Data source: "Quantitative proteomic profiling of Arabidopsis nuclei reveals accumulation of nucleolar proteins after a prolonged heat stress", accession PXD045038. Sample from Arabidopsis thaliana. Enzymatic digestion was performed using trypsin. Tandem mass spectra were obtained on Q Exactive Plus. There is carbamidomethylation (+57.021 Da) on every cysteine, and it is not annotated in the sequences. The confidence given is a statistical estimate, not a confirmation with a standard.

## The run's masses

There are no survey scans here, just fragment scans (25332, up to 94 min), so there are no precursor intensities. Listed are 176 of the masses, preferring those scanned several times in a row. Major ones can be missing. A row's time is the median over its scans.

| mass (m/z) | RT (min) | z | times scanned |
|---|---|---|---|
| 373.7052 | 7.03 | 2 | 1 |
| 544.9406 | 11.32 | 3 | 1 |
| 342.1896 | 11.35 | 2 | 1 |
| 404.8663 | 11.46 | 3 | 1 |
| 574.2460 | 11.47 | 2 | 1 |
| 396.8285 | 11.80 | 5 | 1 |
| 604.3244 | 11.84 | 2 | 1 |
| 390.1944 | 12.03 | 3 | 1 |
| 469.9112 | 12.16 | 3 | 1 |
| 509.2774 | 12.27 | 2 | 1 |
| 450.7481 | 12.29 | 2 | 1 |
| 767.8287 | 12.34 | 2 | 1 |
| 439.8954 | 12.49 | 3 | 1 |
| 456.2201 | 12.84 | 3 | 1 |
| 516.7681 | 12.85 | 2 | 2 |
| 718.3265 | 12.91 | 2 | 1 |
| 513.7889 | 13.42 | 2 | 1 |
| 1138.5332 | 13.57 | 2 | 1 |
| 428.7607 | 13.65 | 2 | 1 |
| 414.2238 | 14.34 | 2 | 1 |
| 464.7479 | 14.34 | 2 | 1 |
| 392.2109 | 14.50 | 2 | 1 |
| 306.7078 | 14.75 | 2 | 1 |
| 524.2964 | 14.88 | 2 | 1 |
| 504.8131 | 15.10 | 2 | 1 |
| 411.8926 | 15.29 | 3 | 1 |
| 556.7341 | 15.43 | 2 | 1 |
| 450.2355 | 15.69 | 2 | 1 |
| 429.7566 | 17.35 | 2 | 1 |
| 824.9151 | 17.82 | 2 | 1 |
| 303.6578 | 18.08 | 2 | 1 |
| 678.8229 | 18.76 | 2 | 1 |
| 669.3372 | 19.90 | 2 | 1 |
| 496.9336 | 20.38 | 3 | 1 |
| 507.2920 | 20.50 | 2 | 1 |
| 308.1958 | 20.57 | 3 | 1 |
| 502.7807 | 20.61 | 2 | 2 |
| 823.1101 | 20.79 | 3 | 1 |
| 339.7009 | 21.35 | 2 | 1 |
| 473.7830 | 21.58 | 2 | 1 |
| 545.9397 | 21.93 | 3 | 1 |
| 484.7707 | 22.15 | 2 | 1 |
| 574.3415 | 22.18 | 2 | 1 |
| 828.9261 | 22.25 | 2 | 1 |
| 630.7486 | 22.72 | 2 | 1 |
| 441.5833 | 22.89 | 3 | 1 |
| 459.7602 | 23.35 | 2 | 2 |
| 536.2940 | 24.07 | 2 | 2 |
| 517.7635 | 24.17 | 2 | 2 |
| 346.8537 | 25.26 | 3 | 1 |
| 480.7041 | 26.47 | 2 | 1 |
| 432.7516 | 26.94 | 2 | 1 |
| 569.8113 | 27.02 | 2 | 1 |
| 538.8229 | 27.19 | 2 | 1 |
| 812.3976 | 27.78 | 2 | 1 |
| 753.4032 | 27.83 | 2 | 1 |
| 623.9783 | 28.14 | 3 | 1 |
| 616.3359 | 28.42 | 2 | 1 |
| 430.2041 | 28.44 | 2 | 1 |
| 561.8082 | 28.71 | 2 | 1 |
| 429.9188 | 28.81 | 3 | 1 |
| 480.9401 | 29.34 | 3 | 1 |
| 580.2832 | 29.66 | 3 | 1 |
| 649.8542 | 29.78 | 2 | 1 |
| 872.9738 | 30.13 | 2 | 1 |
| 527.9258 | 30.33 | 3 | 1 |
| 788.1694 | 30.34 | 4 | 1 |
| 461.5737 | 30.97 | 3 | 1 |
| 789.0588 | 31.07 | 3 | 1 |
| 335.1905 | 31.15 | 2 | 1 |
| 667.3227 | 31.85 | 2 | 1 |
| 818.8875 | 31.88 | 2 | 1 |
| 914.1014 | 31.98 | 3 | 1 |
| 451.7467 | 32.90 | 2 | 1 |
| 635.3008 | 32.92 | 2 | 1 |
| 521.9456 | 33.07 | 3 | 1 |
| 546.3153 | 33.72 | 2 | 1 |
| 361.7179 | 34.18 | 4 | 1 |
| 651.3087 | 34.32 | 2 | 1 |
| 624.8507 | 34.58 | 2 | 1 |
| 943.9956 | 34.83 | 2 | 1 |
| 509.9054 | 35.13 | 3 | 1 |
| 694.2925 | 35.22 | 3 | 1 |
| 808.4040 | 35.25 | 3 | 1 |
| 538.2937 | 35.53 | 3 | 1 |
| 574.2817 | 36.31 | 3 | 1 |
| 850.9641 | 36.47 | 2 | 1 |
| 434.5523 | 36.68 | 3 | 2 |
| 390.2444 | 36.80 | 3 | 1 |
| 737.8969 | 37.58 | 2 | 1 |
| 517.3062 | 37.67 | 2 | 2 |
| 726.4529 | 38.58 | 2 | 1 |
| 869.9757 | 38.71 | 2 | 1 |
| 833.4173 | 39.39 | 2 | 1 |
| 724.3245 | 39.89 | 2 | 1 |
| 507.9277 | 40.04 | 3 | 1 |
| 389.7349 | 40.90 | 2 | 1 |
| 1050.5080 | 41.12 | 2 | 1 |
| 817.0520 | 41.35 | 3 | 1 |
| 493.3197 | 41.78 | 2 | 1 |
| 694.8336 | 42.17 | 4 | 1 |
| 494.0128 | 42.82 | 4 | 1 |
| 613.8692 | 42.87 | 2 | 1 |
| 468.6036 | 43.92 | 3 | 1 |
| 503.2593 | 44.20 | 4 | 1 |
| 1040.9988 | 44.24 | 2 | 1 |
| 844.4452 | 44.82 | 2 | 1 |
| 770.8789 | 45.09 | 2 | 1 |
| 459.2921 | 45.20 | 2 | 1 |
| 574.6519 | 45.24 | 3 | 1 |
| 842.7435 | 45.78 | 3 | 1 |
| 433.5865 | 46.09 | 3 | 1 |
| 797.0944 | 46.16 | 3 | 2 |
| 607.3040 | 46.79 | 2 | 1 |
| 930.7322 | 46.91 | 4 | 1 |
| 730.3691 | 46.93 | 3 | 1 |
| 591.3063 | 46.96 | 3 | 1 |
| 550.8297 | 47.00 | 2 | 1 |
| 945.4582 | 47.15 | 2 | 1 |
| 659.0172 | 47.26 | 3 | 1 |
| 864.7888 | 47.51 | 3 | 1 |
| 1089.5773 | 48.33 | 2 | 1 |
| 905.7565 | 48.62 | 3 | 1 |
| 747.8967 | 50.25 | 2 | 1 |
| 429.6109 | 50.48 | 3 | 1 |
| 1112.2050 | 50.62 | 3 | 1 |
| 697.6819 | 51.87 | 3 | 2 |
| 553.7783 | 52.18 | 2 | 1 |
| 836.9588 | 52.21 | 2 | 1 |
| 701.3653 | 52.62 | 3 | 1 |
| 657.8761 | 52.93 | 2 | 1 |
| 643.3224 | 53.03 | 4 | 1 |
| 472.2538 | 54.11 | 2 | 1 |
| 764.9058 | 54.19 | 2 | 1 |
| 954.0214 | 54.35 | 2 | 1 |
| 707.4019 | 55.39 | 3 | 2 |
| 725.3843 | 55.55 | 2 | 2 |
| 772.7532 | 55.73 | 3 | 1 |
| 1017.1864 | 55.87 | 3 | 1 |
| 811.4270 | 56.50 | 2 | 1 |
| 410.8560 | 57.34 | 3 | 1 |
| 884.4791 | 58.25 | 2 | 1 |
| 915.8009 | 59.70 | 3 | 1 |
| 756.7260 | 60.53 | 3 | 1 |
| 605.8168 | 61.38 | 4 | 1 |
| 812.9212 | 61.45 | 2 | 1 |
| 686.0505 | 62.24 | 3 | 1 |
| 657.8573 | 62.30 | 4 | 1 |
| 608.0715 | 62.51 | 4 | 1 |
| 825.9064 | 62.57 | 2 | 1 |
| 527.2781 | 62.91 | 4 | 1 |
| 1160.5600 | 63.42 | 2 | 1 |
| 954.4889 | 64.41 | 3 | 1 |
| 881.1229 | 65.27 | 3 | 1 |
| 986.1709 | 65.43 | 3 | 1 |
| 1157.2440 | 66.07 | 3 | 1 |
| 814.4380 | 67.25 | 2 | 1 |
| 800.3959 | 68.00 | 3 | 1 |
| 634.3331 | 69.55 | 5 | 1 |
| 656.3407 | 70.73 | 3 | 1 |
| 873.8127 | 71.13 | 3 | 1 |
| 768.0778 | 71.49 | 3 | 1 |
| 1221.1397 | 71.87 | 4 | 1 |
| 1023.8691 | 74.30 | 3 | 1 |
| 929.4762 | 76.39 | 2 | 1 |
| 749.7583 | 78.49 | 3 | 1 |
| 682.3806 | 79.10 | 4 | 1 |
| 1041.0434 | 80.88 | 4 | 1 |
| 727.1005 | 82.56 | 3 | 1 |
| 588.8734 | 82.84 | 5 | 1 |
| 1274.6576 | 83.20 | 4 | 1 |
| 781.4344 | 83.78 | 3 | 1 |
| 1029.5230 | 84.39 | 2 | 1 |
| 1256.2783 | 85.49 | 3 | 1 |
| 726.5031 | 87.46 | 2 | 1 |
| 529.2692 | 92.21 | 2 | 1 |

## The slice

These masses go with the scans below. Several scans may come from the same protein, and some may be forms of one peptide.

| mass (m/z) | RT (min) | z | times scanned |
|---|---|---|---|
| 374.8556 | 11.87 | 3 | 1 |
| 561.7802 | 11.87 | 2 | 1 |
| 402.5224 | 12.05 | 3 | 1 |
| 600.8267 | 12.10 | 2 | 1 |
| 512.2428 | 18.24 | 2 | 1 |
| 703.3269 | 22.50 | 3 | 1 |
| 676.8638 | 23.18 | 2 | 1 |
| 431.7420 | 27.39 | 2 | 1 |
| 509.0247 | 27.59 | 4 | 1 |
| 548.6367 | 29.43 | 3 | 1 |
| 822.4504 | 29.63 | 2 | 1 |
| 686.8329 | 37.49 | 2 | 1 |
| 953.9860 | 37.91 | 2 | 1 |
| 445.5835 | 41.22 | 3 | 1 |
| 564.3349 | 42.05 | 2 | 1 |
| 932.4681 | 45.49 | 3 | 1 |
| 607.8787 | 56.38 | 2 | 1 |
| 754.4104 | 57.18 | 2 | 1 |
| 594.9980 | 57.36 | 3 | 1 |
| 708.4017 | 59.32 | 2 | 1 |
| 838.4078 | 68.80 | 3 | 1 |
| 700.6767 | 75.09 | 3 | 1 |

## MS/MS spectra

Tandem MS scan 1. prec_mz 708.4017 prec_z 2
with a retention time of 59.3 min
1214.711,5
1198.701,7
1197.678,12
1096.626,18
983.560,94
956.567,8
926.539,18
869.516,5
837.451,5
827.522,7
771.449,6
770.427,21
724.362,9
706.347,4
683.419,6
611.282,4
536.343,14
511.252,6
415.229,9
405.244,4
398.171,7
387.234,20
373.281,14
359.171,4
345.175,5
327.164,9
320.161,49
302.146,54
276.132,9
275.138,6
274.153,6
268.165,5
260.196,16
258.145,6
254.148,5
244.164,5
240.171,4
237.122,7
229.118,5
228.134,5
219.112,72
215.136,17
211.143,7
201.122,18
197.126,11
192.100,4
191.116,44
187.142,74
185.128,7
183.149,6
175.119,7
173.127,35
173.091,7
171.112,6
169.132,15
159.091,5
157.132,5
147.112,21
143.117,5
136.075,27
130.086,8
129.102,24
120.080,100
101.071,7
Peak labels:
147.112: y1
260.196: y2
373.281: y3
536.343: y4
683.419: y5
869.516: y7
926.539: y8
983.560: y9
1096.626: y10
1197.678: y11
219.112: b2
320.161: b3
129.102: y1-H2O
130.086: y1-NH3
302.146: b3-H2O
415.229: b4-H2O
191.116: a2
143.117: internal IG-CO
171.112: internal IG
173.091: internal AT
228.134: internal IGG
398.171: internal SFY
511.252: internal SFYL
120.080: imm. F
136.075: imm. Y
Suggested sequence: FATIGGVSFYLLK
Confidence: 99%
From: Rhodanese-like domain-containing protein 10 (STR10, Q9SR92)

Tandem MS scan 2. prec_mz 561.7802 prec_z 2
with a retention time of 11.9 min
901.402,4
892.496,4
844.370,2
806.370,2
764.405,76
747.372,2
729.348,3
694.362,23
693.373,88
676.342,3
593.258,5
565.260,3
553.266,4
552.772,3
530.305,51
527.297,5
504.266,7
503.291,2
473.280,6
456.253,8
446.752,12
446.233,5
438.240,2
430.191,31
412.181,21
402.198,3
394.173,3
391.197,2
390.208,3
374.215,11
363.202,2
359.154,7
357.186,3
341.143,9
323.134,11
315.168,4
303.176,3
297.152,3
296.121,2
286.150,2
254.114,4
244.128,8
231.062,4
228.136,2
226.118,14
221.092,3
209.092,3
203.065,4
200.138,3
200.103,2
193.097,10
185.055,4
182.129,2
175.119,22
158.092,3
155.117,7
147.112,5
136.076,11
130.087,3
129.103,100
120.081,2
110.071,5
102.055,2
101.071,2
Peak labels:
175.119: y1
303.176: y2
374.215: y3
473.280: y4
530.305: y5
693.373: y6
764.405: y7
892.496: y8
446.752: y8++
504.266: y9++
231.062: b2
359.154: b3
430.191: b4
593.258: b5
158.092: y1-NH3
286.150: y2-NH3
357.186: y3-NH3
456.253: y4-NH3
676.342: y6-NH3
747.372: y7-NH3
438.240: y8-NH3++
341.143: b3-H2O
412.181: b4-H2O
203.065: a2
402.198: a4
565.260: a5
552.772: parent-H2O++
553.266: parent-NH3++
193.097: internal YG-CO
200.103: internal AQ
200.138: internal KA
221.092: internal YG
228.136: internal GVA
244.128: internal DK
315.168: internal DKA
363.202: internal KAY
391.197: internal AYGV
101.071: imm. Q
136.076: imm. Y
Suggested sequence: DDKAYGVAQR
Confidence: 99%
From: Small ribosomal subunit protein RACK1z (RACK1A, O24456)

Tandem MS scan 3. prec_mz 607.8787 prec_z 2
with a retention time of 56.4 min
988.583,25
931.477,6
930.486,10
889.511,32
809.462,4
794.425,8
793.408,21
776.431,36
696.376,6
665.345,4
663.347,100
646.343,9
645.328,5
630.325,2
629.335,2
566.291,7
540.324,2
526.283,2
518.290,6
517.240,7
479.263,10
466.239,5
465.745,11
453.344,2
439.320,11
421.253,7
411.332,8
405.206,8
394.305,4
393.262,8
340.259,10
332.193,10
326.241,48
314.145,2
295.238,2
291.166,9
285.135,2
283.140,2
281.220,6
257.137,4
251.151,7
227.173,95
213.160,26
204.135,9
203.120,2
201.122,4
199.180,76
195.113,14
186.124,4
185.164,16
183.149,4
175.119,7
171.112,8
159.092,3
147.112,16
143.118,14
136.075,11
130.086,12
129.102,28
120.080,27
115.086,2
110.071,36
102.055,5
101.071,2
Peak labels:
147.112: y1
332.193: y3
479.263: y4
566.291: y5
663.347: y6
776.431: y7
889.511: y8
988.583: y9
227.173: b2
326.241: b3
439.320: b4
129.102: y1-H2O
130.086: y1-NH3
645.328: y6-H2O
199.180: a2
411.332: a4
185.164: internal LV-CO
213.160: internal LV
517.240: internal PSFGQ
101.071: imm. Q
120.080: imm. F
Suggested sequence: LLVLLPSFGQK
Confidence: 99%
From: Rhodanese-like domain-containing protein 10 (STR10, Q9SR92)

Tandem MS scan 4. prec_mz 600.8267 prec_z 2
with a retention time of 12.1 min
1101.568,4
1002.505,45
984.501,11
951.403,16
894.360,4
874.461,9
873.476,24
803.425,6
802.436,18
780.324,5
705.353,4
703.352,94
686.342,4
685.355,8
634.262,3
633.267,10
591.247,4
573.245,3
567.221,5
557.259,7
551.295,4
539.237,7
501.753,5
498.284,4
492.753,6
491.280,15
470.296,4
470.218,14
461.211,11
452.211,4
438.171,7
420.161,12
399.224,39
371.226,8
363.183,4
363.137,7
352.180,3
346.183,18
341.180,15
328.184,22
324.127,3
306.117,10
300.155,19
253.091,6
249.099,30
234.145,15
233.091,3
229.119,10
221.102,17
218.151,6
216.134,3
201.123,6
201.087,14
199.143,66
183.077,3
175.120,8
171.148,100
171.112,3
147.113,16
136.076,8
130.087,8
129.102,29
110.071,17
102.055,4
Peak labels:
147.113: y1
234.145: y2
363.183: y3
491.280: y4
703.352: y6
352.180: y6++
802.436: y7
873.476: y8
1002.505: y9
501.753: y9++
1101.568: y10
551.295: y10++
199.143: b2
328.184: b3
399.224: b4
498.284: b5
129.102: y1-H2O
130.087: y1-NH3
216.134: y2-H2O
685.355: y6-H2O
686.342: y6-NH3
984.501: y9-H2O
492.753: y9-H2O++
171.148: a2
371.226: a4
470.296: a5
171.112: internal AV
183.077: internal EA-H2O
201.087: internal EA
201.123: internal VE-CO
229.119: internal VE
300.155: internal VEA
341.180: internal PDK
102.055: imm. E
Suggested sequence: VVEAVPDKESK
Confidence: 99%
From: Rhodanese-like domain-containing protein 10 (STR10, Q9SR92)

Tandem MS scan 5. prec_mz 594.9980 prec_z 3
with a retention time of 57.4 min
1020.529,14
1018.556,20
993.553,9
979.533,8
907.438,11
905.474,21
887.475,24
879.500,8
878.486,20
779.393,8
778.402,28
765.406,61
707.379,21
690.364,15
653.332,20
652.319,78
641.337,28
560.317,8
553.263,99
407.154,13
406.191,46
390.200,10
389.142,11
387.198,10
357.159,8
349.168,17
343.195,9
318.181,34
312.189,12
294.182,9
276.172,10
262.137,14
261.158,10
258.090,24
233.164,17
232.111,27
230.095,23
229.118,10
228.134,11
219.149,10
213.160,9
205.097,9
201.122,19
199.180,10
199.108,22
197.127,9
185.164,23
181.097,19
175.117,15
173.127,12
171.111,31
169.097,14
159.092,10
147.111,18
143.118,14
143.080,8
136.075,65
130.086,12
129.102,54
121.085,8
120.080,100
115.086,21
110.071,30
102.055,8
Peak labels:
147.111: y1
262.137: y2
349.168: y3
406.191: y4
553.263: y5
652.319: y6
765.406: y7
878.486: y8
979.533: y9
276.172: b2
560.317: b5
707.379: b6
905.474: b8
1018.556: b9
129.102: y1-H2O
130.086: y1-NH3
690.364: b6-NH3
887.475: b8-H2O
171.111: internal PT-CO
181.097: internal PT-H2O
185.164: internal LV-CO
199.108: internal PT
213.160: internal LV
228.134: internal VQ
312.189: internal PTI
407.154: internal FGSD
120.080: imm. F
121.085: imm. F M+1
Suggested sequence: FKVQGFPTILVFGSDK
Confidence: 99%
From: Protein disulfide-isomerase like 2-2 (PDIL2-2, Q9MAU6)

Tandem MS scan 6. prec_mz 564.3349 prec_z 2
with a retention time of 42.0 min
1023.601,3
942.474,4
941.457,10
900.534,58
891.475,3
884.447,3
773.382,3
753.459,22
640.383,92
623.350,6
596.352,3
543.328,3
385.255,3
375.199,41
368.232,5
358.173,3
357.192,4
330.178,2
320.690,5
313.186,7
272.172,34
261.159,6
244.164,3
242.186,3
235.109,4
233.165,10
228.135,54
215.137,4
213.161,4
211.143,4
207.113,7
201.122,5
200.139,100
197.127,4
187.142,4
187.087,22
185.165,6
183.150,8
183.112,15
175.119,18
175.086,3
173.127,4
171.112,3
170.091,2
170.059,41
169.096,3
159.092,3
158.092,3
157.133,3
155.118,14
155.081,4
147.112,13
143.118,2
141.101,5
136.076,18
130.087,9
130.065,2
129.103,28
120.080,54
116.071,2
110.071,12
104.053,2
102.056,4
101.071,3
Peak labels:
175.119: y1
385.255: y3
543.328: y5
640.383: y6
320.690: y6++
753.459: y7
900.534: y8
228.135: b2
375.199: b3
158.092: y1-NH3
368.232: y3-NH3
623.350: y6-NH3
357.192: b3-H2O
358.173: b3-NH3
200.139: a2
155.081: internal PG
183.150: internal LP-CO
211.143: internal LP
233.165: internal IF-CO
261.159: internal IF
120.080: imm. F
Suggested sequence: NIFLPGTPIR
Confidence: 99%
From: CASP-like protein 1D1 (At4g15610, Q9FE29)

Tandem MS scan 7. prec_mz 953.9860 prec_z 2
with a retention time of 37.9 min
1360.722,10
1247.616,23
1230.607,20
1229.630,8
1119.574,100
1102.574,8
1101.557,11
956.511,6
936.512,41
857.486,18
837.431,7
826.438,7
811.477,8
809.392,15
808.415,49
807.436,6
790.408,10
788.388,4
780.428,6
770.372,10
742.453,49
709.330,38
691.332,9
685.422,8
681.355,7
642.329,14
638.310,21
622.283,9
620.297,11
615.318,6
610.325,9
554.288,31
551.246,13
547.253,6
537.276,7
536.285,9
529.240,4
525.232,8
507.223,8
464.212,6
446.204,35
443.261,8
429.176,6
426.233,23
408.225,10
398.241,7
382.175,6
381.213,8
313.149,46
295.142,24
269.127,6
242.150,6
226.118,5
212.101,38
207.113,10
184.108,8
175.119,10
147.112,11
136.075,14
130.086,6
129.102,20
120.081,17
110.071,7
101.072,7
Peak labels:
147.112: y1
464.212: y3
551.246: y4
622.283: y5
1119.574: y10
1247.616: y11
1360.722: y12
446.204: b4
547.253: b5
788.388: b7
129.102: y1-H2O
130.086: y1-NH3
1101.557: y10-H2O
1229.630: y11-H2O
1230.607: y11-NH3
615.318: y11-H2O++
429.176: b4-NH3
529.240: b5-H2O
642.329: b6-H2O
770.372: b7-H2O
207.113: a2
295.142: internal PNT-H2O
313.149: internal PNT
426.233: internal PNTL
101.072: imm. Q
120.081: imm. F
Suggested sequence: FSPNTLQPTIVSASW[Oxidation]DK
Confidence: 75%
From: Small ribosomal subunit protein RACK1z (RACK1A, O24456), if the peptide is right

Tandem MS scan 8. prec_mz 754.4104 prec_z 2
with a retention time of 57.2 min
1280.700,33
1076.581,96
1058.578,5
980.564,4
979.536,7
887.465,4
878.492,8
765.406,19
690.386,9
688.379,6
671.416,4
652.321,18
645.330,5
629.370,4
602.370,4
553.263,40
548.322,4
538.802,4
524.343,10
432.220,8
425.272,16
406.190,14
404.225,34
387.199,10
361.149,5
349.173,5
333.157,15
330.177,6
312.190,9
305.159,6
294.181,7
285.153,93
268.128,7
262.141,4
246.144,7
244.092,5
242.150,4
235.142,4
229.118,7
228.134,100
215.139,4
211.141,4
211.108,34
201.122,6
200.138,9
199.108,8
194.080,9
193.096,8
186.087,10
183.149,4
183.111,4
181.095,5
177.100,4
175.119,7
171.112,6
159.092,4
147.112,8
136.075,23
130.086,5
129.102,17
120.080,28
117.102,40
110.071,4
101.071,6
Compared with scan 5, this peptide measures about 275.17 Da lighter. The peaks in common include scan 5's y2, y3, y4, y5, y6, y7, y8 and y9. Moved by the same mass: scan 5's b5 to 285.153 (b3 here), b6 to 432.220 (b4 here).
Peak labels:
147.112: y1
262.141: y2
349.173: y3
406.190: y4
553.263: y5
652.321: y6
765.406: y7
878.492: y8
979.536: y9
1076.581: y10
538.802: y10++
1280.700: y12
228.134: b2
285.153: b3
432.220: b4
129.102: y1-H2O
130.086: y1-NH3
1058.578: y10-H2O
211.108: b2-NH3
268.128: b3-NH3
200.138: a2
404.225: a4
171.112: internal PT-CO
181.095: internal PT-H2O
186.087: internal QG
199.108: internal PT
215.139: internal TI
294.181: internal PTI-H2O
312.190: internal PTI
425.272: internal PTIL
524.343: internal PTILV
101.071: imm. Q
120.080: imm. F
Suggested sequence: VQGFPTILVFGSDK
Confidence: 99%
From: Protein disulfide-isomerase like 2-2 (PDIL2-2, Q9MAU6)

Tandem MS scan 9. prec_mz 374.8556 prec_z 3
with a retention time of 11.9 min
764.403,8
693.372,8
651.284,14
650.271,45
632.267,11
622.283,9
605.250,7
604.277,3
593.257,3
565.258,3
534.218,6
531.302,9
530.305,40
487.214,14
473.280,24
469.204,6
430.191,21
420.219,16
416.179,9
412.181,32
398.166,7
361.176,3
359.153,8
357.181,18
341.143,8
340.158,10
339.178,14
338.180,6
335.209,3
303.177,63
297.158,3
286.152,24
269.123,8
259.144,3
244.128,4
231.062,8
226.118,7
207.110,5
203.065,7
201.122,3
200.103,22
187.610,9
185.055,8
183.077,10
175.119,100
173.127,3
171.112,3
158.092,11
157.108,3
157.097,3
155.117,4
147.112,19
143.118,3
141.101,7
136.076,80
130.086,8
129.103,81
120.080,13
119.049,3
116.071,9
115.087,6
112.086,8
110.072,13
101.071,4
Same neutral mass as scan 2, in a different charge state and at about the same time. Shared peaks include that scan's b4, b5, y1, y2, y4, y5, y6 and y7.
Peak labels:
175.119: y1
303.177: y2
187.610: y3++
473.280: y4
530.305: y5
693.372: y6
764.403: y7
231.062: b2
359.153: b3
430.191: b4
593.257: b5
650.271: b6
157.108: y1-H2O
158.092: y1-NH3
286.152: y2-NH3
341.143: b3-H2O
412.181: b4-H2O
632.267: b6-H2O
203.065: a2
565.258: a5
622.283: a6
129.103: internal GV-CO
143.118: internal VA-CO
157.097: internal GV
171.112: internal VA
200.103: internal AQ
244.128: internal DK
101.071: imm. Q
112.086: imm. R-NH3
136.076: imm. Y
Suggested sequence: DDKAYGVAQR
Confidence: 99%
From: Small ribosomal subunit protein RACK1z (RACK1A, O24456)

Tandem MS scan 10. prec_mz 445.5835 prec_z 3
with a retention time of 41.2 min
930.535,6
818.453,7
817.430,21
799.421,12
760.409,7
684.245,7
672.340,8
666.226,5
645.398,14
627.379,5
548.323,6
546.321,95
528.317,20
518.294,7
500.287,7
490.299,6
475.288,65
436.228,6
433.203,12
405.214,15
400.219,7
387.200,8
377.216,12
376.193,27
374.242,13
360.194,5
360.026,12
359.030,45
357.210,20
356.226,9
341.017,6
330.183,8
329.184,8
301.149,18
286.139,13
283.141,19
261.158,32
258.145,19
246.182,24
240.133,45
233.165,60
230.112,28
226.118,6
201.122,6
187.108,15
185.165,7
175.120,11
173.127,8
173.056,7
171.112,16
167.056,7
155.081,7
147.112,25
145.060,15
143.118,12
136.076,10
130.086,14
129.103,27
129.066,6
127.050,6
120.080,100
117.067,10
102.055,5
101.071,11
Peak labels:
147.112: y1
246.182: y2
374.242: y3
475.288: y4
546.321: y5
645.398: y6
760.409: y7
817.430: y8
930.535: y9
145.060: b2
258.145: b3
405.214: b4
518.294: b5
129.103: y1-H2O
130.086: y1-NH3
357.210: y3-NH3
528.317: y5-H2O
627.379: y6-H2O
799.421: y8-H2O
400.219: y8-H2O++
127.050: b2-H2O
240.133: b3-H2O
387.200: b4-H2O
500.287: b5-H2O
672.340: b7-H2O
117.067: a2
490.299: a5
143.118: internal LG-CO
171.112: internal LG
173.056: internal GD
173.127: internal SL-CO
201.122: internal SL
230.112: internal TQ
233.165: internal LF-CO
261.158: internal LF
283.141: internal ATQ-H2O
286.139: internal LGD
301.149: internal ATQ
329.184: internal TQV
101.071: imm. Q
120.080: imm. F
Suggested sequence: GSLFLGDVATQVK
Confidence: 99%
From: Mitochondrial outer membrane protein porin 3 (VDAC3, Q9SMX3)

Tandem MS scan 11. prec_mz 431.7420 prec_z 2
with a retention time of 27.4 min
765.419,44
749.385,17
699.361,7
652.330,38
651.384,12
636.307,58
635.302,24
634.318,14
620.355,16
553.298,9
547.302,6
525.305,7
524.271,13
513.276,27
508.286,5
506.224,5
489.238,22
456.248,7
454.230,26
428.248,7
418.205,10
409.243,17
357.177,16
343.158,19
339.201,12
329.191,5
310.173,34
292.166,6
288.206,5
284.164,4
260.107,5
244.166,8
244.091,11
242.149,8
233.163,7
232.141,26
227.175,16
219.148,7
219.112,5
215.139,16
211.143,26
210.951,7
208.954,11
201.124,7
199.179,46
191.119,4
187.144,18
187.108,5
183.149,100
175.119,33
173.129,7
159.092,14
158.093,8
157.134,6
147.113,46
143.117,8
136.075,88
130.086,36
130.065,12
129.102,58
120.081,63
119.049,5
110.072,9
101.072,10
Peak labels:
175.119: y1
232.141: y2
418.205: y4
489.238: y5
636.307: y6
749.385: y7
227.175: b2
158.093: y1-NH3
199.179: a2
244.091: internal ADG
120.081: imm. F
Suggested sequence: LLFAADGR
Confidence: 99%
From: glutamate-1-semialdehyde 2,1-aminomutase (AT9943_LOCUS13094, A0A7G2ESI9)

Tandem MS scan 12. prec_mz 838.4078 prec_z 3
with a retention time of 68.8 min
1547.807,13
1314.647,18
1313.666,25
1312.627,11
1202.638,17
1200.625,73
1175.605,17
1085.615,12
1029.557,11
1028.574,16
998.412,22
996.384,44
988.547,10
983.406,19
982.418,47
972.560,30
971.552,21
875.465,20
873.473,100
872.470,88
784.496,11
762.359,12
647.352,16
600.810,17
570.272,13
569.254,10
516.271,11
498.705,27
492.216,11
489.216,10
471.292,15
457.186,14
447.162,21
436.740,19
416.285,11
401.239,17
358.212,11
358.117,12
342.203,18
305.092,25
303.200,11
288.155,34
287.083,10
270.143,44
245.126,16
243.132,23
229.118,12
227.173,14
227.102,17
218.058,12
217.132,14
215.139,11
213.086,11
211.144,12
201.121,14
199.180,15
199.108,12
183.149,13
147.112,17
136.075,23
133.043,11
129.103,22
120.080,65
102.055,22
Peak labels:
647.352: y6
875.465: y8
988.547: y9
1200.625: y11
600.810: y11++
1547.807: y14
218.058: b2
305.092: b3
447.162: b5
287.083: b3-H2O
358.117: b4-H2O
133.043: a1
342.203: internal DIL
358.212: internal FLP
102.055: imm. E
120.080: imm. F
Suggested sequence: CGSAAICFVSFLPDILDSKAEGR
Confidence: 90%
From: Protein disulfide-isomerase like 2-2 (PDIL2-2, Q9MAU6)
Probable second peptide in the scan: SSLIDPDGGELVELIVPETEIGVK (3+), giving y1 147.112, b3 288.155, y3 303.200, b4 401.239, y4 416.285, b5 516.271, y8 872.470, b13 1312.627

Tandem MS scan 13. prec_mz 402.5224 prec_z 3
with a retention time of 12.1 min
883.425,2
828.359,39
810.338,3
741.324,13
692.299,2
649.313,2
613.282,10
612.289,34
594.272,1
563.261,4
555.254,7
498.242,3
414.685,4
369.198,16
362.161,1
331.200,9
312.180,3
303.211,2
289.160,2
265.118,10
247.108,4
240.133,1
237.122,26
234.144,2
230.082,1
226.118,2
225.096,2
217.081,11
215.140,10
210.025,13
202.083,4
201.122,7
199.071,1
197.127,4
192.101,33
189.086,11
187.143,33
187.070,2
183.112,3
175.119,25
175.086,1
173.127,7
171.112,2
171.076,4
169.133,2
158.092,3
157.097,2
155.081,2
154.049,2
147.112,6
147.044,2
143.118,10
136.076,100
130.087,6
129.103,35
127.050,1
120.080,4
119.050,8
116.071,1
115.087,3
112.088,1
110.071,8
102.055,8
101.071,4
Peak labels:
175.119: y1
312.180: y2
369.198: y3
498.242: y4
555.254: y5
612.289: y6
741.324: y7
828.359: y8
414.685: y8++
265.118: b2
594.272: b5
158.092: y1-NH3
362.161: y7-H2O++
810.338: y8-H2O
247.108: b2-H2O
237.122: a2
173.127: internal IS-CO
183.112: internal IS-H2O
187.070: internal EG
187.143: internal TI-CO
189.086: internal SE-CO
197.127: internal TI-H2O
199.071: internal SE-H2O
201.122: internal IS
215.140: internal TI
217.081: internal SE
102.055: imm. E
110.071: imm. H
112.088: imm. R-NH3
136.076: imm. Y
Suggested sequence: YTISEGGEGHR
Confidence: 99%
From: Small ribosomal subunit protein RACK1z (RACK1A, O24456)

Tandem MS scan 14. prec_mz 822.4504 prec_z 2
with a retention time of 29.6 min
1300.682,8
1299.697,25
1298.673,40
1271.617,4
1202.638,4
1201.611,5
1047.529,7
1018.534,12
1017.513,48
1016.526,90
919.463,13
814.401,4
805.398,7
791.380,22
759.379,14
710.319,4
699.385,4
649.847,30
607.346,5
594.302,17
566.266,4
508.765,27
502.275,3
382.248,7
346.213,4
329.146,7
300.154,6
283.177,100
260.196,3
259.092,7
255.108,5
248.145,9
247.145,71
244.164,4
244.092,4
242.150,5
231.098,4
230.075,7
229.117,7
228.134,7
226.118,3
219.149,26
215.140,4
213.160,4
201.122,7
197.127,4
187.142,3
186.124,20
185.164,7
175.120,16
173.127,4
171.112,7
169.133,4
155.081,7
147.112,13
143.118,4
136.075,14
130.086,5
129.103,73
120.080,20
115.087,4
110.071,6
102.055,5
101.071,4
Peak labels:
175.120: y1
594.302: y5
919.463: y8
1016.526: y9
508.765: y9++
1201.611: y11
1298.673: y12
649.847: y12++
699.385: y13++
247.145: b2
346.213: b3
607.346: b11++
805.398: y7-NH3
219.149: a2
155.081: internal PG
169.133: internal VP-CO
186.124: internal GK
197.127: internal VP
201.122: internal ID-CO
229.117: internal ID
283.177: internal PGK
382.248: internal VPGK
101.071: imm. Q
120.080: imm. F
136.075: imm. Y
Suggested sequence: VFVPGKPPIDYQGAR
Confidence: 99%
From: Protein disulfide-isomerase like 2-2 (PDIL2-2, Q9MAU6)

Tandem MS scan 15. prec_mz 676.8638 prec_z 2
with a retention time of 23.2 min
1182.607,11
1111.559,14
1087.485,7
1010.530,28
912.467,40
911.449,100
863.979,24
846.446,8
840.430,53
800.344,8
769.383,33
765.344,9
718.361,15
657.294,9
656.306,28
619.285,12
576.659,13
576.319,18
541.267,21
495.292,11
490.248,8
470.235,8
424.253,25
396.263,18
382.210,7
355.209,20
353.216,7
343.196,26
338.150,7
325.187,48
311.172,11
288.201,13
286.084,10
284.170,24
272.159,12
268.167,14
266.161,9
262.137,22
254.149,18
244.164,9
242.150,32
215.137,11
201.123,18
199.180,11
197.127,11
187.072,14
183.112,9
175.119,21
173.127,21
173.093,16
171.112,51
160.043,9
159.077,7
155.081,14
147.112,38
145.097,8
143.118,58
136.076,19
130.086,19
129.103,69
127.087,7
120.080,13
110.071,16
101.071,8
Peak labels:
147.112: y1
284.170: y2
355.209: y3
470.235: y4
541.267: y5
656.306: y6
769.383: y7
840.430: y8
911.449: y9
1010.530: y10
1111.559: y11
1182.607: y12
171.112: b2
242.150: b3
343.196: b4
129.103: y1-H2O
130.086: y1-NH3
266.161: y2-H2O
325.187: b4-H2O
424.253: b5-H2O
495.292: b6-H2O
143.118: a2
145.097: internal AT-CO
155.081: internal AT-H2O
159.077: internal DA-CO
173.093: internal AT
173.127: internal TV-CO
183.112: internal TV-H2O
187.072: internal DA
201.123: internal TV
254.149: internal ATV-H2O
272.159: internal ATV
110.071: imm. H
Suggested sequence: GIATVAAIDADAHK
Confidence: 99%
From: Protein disulfide-isomerase like 2-2 (PDIL2-2, Q9MAU6)

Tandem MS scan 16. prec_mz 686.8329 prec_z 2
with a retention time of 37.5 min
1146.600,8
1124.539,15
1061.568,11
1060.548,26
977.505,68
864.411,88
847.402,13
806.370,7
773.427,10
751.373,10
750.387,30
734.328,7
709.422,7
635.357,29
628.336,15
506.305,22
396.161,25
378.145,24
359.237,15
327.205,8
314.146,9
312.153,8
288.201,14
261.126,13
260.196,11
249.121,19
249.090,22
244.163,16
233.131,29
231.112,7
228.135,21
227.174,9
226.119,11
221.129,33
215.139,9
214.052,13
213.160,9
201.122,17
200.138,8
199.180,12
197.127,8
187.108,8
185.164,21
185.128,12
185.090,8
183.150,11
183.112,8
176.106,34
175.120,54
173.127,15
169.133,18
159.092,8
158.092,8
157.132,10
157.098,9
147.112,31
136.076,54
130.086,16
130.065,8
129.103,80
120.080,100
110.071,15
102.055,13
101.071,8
Peak labels:
175.120: y1
288.201: y2
359.237: y3
506.305: y4
635.357: y5
750.387: y6
864.411: y7
977.505: y8
1124.539: y9
249.121: b2
396.161: b3
158.092: y1-NH3
847.402: y7-NH3
1060.548: y9-CH4SO
231.112: b2-H2O
378.145: b3-H2O
221.129: a2
157.132: internal AL-CO
185.128: internal AL
200.138: internal IN-CO
228.135: internal IN
233.131: internal M[Oxidation]I-CO
249.090: internal TM[Oxidation]
261.126: internal M[Oxidation]I
102.055: imm. E
120.080: imm. F
Suggested sequence: FTM[Oxidation]INDEFALR
Confidence: 99%
From: Rhodanese-like domain-containing protein 10 (STR10, Q9SR92)

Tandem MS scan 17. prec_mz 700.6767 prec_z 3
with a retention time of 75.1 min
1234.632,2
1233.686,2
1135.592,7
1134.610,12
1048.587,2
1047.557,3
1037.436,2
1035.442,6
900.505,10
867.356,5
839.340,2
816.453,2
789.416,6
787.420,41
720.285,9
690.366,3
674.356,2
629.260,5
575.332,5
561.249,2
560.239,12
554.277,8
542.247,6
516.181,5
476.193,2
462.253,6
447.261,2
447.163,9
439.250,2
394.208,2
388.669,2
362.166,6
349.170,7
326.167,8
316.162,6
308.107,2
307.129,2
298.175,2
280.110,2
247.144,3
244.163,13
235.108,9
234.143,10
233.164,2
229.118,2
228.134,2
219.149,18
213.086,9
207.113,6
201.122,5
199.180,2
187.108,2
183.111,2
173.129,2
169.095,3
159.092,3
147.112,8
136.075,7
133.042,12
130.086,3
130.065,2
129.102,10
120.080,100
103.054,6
Relative to scan 12, the neutral mass is about 413.19 Da lighter. Recurring here: that scan's b5. Shifted by that mass, divided by the ion's charge: that scan's y11 to 787.420 (y7 here), y11++ to 394.208 (y7++ here), y14 to 1134.610 (y10 here).
Peak labels:
147.112: y1
234.143: y2
349.170: y3
462.253: y4
575.332: y5
690.366: y6
787.420: y7
394.208: y7++
900.505: y8
1047.557: y9
1134.610: y10
1233.686: y11
447.163: b5
560.239: b6
720.285: b7
867.356: b8
129.102: y1-H2O
130.086: y1-NH3
542.247: b6-H2O
1035.442: b10-H2O
133.042: a1
169.095: internal VS-H2O
187.108: internal VS
201.122: internal DI-CO
207.113: internal SF-CO
213.086: internal PD
219.149: internal FV-CO
229.118: internal DI
235.108: internal SF
247.144: internal FV
280.110: internal CF-CO
308.107: internal CF
326.167: internal LPD
439.250: internal LPDI
447.261: internal VSFL
554.277: internal PDILD
120.080: imm. F
Suggested sequence: CGSAAICFVSFLPDILDSK
Confidence: 99%
From: Protein disulfide-isomerase like 2-2 (PDIL2-2, Q9MAU6)

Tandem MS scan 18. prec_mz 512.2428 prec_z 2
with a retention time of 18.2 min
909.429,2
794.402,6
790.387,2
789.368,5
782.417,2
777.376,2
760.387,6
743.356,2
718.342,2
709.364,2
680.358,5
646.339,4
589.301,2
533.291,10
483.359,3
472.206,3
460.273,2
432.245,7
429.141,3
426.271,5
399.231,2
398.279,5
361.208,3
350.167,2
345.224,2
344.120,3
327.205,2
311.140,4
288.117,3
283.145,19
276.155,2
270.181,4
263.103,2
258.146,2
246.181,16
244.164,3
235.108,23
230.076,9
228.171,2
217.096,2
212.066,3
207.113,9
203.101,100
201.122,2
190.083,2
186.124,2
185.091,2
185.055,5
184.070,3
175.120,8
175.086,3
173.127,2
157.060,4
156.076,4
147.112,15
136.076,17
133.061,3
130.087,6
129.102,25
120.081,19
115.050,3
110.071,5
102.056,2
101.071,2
Peak labels:
147.112: y1
246.181: y2
361.208: y3
432.245: y4
533.291: y5
680.358: y6
794.402: y7
909.429: y8
230.076: b2
344.120: b3
129.102: y1-H2O
130.087: y1-NH3
228.171: y2-H2O
258.146: y5-H2O++
777.376: y7-NH3
212.066: b2-H2O
288.117: internal TAD
120.081: imm. F
Suggested sequence: NN[Deamidated]NFTADVK
Confidence: 90%
Runners-up: N[Deamidated]NNFTADVK (prob. 10%)
From: Mitochondrial outer membrane protein porin 3 (VDAC3, Q9SMX3)

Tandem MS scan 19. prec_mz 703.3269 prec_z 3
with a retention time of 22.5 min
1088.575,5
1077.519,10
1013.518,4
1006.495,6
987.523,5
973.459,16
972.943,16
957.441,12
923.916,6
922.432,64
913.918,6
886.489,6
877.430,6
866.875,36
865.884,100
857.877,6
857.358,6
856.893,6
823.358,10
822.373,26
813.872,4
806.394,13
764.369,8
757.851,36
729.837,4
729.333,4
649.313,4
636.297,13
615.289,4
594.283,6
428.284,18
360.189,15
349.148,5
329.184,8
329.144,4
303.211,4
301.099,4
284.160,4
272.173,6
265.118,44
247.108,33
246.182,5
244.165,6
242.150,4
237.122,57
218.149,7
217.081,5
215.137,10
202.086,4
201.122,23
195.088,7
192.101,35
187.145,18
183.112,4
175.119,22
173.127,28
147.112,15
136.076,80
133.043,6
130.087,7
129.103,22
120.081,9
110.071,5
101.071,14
Against scan 13, this peptide measures about 902.41 Da heavier. The peaks in common include scan 13's b2, b5 and y1. Shifted by that mass, divided by the ion's charge: scan 13's y8++ to 865.884 (y15++ here).
Peak labels:
175.119: y1
806.394: y6
1077.519: y8
636.297: y10++
729.333: y12++
757.851: y13++
822.373: y14++
865.884: y15++
922.432: y16++
615.289: y16+++
972.943: y17++
265.118: b2
594.283: b5
813.872: y14-NH3++
856.893: y15-H2O++
857.358: y15-NH3++
913.918: y16-NH3++
247.108: b2-H2O
360.189: b3-H2O
237.122: a2
173.127: internal IS-CO
183.112: internal IS-H2O
187.145: internal TI-CO
195.088: internal GH
201.122: internal IS
215.137: internal TI
217.081: internal SE
110.071: imm. H
133.043: imm. C(cam)
136.076: imm. Y
729.837: y12++ M+1
Suggested sequence: YTISEGGEGHRDWVSCVR
Confidence: 99%
From: Small ribosomal subunit protein RACK1z (RACK1A, O24456)

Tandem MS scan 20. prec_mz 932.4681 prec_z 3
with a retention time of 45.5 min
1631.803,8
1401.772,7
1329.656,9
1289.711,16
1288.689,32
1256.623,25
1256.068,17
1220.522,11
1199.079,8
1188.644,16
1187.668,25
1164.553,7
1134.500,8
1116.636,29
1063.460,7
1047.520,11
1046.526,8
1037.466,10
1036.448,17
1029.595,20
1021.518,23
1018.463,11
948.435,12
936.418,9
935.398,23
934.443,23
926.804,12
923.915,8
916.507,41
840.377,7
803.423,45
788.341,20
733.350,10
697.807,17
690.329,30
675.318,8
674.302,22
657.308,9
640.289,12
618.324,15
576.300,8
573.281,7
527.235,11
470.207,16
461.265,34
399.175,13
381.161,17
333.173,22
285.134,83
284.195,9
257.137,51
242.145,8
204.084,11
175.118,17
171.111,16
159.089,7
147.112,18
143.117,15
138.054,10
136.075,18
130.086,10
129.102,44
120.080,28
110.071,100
Peak labels:
147.112: y1
333.173: y3
461.265: y4
576.300: y5
690.329: y6
803.423: y7
916.507: y8
1029.595: y9
1116.636: y10
1187.668: y11
1288.689: y12
1401.772: y13
1329.656: y24++
285.134: b2
399.175: b3
470.207: b4
527.235: b5
674.302: b6
788.341: b7
935.398: b8
1036.448: b9
1164.553: b10
640.289: b11++
697.807: b12++
840.377: b15++
129.102: y1-H2O
130.086: y1-NH3
381.161: b3-H2O
1018.463: b9-H2O
257.137: a2
926.804: parent-NH3+++
110.071: imm. H
120.080: imm. F
Suggested sequence: HFNAGFNFTKDDLTASLILNDKGEK
Confidence: 99%
From: Mitochondrial outer membrane protein porin 3 (VDAC3, Q9SMX3)

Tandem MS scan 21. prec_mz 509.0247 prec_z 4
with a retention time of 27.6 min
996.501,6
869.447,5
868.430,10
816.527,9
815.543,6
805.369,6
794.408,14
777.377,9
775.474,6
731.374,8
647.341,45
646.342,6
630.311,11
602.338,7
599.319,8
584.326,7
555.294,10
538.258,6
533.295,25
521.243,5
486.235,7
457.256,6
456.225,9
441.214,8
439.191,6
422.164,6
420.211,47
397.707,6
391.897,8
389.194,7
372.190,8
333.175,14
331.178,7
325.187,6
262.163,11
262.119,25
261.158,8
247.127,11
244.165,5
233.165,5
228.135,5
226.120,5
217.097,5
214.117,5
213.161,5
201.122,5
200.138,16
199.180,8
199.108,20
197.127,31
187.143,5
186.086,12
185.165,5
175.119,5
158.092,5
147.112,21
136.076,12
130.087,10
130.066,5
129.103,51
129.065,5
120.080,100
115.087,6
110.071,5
Peak labels:
147.112: y1
244.165: y2
602.338: y4
731.374: y5
868.430: y6
996.501: y7
214.117: b2
456.225: b5
555.294: b6
129.103: y1-H2O
130.087: y1-NH3
584.326: y4-H2O
439.191: b5-NH3
538.258: b6-NH3
110.071: imm. H
Suggested sequence: VNNAGVANALIQHEW[Oxidation]RPK
Confidence: 40%
From: Mitochondrial outer membrane protein porin 3 (VDAC3, Q9SMX3), if the peptide is right

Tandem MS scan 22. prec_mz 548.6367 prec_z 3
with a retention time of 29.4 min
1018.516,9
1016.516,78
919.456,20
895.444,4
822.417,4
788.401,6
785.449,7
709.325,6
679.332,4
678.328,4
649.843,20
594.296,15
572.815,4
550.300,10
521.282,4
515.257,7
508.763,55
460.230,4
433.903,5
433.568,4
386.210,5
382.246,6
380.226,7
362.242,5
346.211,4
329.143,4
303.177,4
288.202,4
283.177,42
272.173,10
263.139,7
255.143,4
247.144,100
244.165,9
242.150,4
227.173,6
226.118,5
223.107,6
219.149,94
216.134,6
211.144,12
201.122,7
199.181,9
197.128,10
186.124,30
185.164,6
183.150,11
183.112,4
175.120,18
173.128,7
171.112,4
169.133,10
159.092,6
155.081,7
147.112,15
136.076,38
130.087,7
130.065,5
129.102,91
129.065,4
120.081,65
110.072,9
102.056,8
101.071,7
The same neutral mass as scan 14, at another charge and at about the same time. The peaks in common include that scan's b2, b3, y1, y5, y8, y9, y9++ and y12++.
Peak labels:
175.120: y1
303.177: y3
594.296: y5
709.325: y6
822.417: y7
919.456: y8
460.230: y8++
1016.516: y9
508.763: y9++
572.815: y10++
649.843: y12++
433.568: y12+++
247.144: b2
346.211: b3
219.149: a2
129.065: internal GA
155.081: internal PG
169.133: internal VP-CO
183.150: internal PI-CO
186.124: internal GK
197.128: internal VP
211.144: internal PI
283.177: internal PGK
380.226: internal PGKP
382.246: internal VPGK
101.071: imm. Q
120.081: imm. F
136.076: imm. Y
433.903: y12+++ M+1
Suggested sequence: VFVPGKPPIDYQGAR
Confidence: 99%
From: Protein disulfide-isomerase like 2-2 (PDIL2-2, Q9MAU6)

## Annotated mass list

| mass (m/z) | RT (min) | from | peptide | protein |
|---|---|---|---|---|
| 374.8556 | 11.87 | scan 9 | DDKAYGVAQR | RACK1A |
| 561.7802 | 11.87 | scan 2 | DDKAYGVAQR | RACK1A |
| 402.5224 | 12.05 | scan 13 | YTISEGGEGHR | RACK1A |
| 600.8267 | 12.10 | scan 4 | VVEAVPDKESK | STR10 |
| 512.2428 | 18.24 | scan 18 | NN[Deamidated]NFTADVK (site uncertain) | VDAC3 |
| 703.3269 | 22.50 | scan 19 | YTISEGGEGHRDWVSCVR | RACK1A |
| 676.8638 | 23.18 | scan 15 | GIATVAAIDADAHK | PDIL2-2 |
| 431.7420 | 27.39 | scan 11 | LLFAADGR | glutamate-1-semialdehyde 2,1-aminomutase (A0A7G2ESI9) |
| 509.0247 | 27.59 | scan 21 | VNNAGVANALIQHEW[Oxidation]RPK (only a guess) | VDAC3, if the peptide is right |
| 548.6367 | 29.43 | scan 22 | VFVPGKPPIDYQGAR | PDIL2-2 |
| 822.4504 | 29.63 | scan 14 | VFVPGKPPIDYQGAR | PDIL2-2 |
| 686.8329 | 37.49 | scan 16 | FTM[Oxidation]INDEFALR | STR10 |
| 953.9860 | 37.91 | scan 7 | FSPNTLQPTIVSASW[Oxidation]DK (uncertain) | RACK1A, if the peptide is right |
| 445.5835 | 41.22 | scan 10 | GSLFLGDVATQVK | VDAC3 |
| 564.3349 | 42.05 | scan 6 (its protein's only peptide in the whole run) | NIFLPGTPIR | At4g15610 (rests on one peptide) |
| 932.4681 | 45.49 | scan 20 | HFNAGFNFTKDDLTASLILNDKGEK | VDAC3 |
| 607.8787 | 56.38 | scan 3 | LLVLLPSFGQK | STR10 |
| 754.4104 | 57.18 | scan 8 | VQGFPTILVFGSDK | PDIL2-2 |
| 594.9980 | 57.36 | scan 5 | FKVQGFPTILVFGSDK | PDIL2-2 |
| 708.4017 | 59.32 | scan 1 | FATIGGVSFYLLK | STR10 |
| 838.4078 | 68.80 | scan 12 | CGSAAICFVSFLPDILDSKAEGR | PDIL2-2 |
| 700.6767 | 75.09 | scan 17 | CGSAAICFVSFLPDILDSK | PDIL2-2 |

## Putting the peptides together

- Scans 1, 3, 4 and 16: 4 peptides of Rhodanese-like domain-containing protein 10 (STR10, Q9SR92). These scans cover residues 116-137 and 189-212 of its 214 residues.
- Scans 2, 9, 13 and 19: 3 peptides of Small ribosomal subunit protein RACK1z (RACK1A, O24456). These scans cover residues 48-57 and 140-157 of its 327 residues. Scan 7 may belong here too.
- Scans 5, 8, 12, 14, 15, 17 and 22: 6 peptides of Protein disulfide-isomerase like 2-2 (PDIL2-2, Q9MAU6). These scans cover residues 81-94, 110-124, 235-250 and 295-317 of its 447 residues.
- Scans 10, 18 and 20: 3 peptides of Mitochondrial outer membrane protein porin 3 (VDAC3, Q9SMX3). These scans cover residues 49-70 and 157-181 of its 274 residues. Scan 21 may belong here too.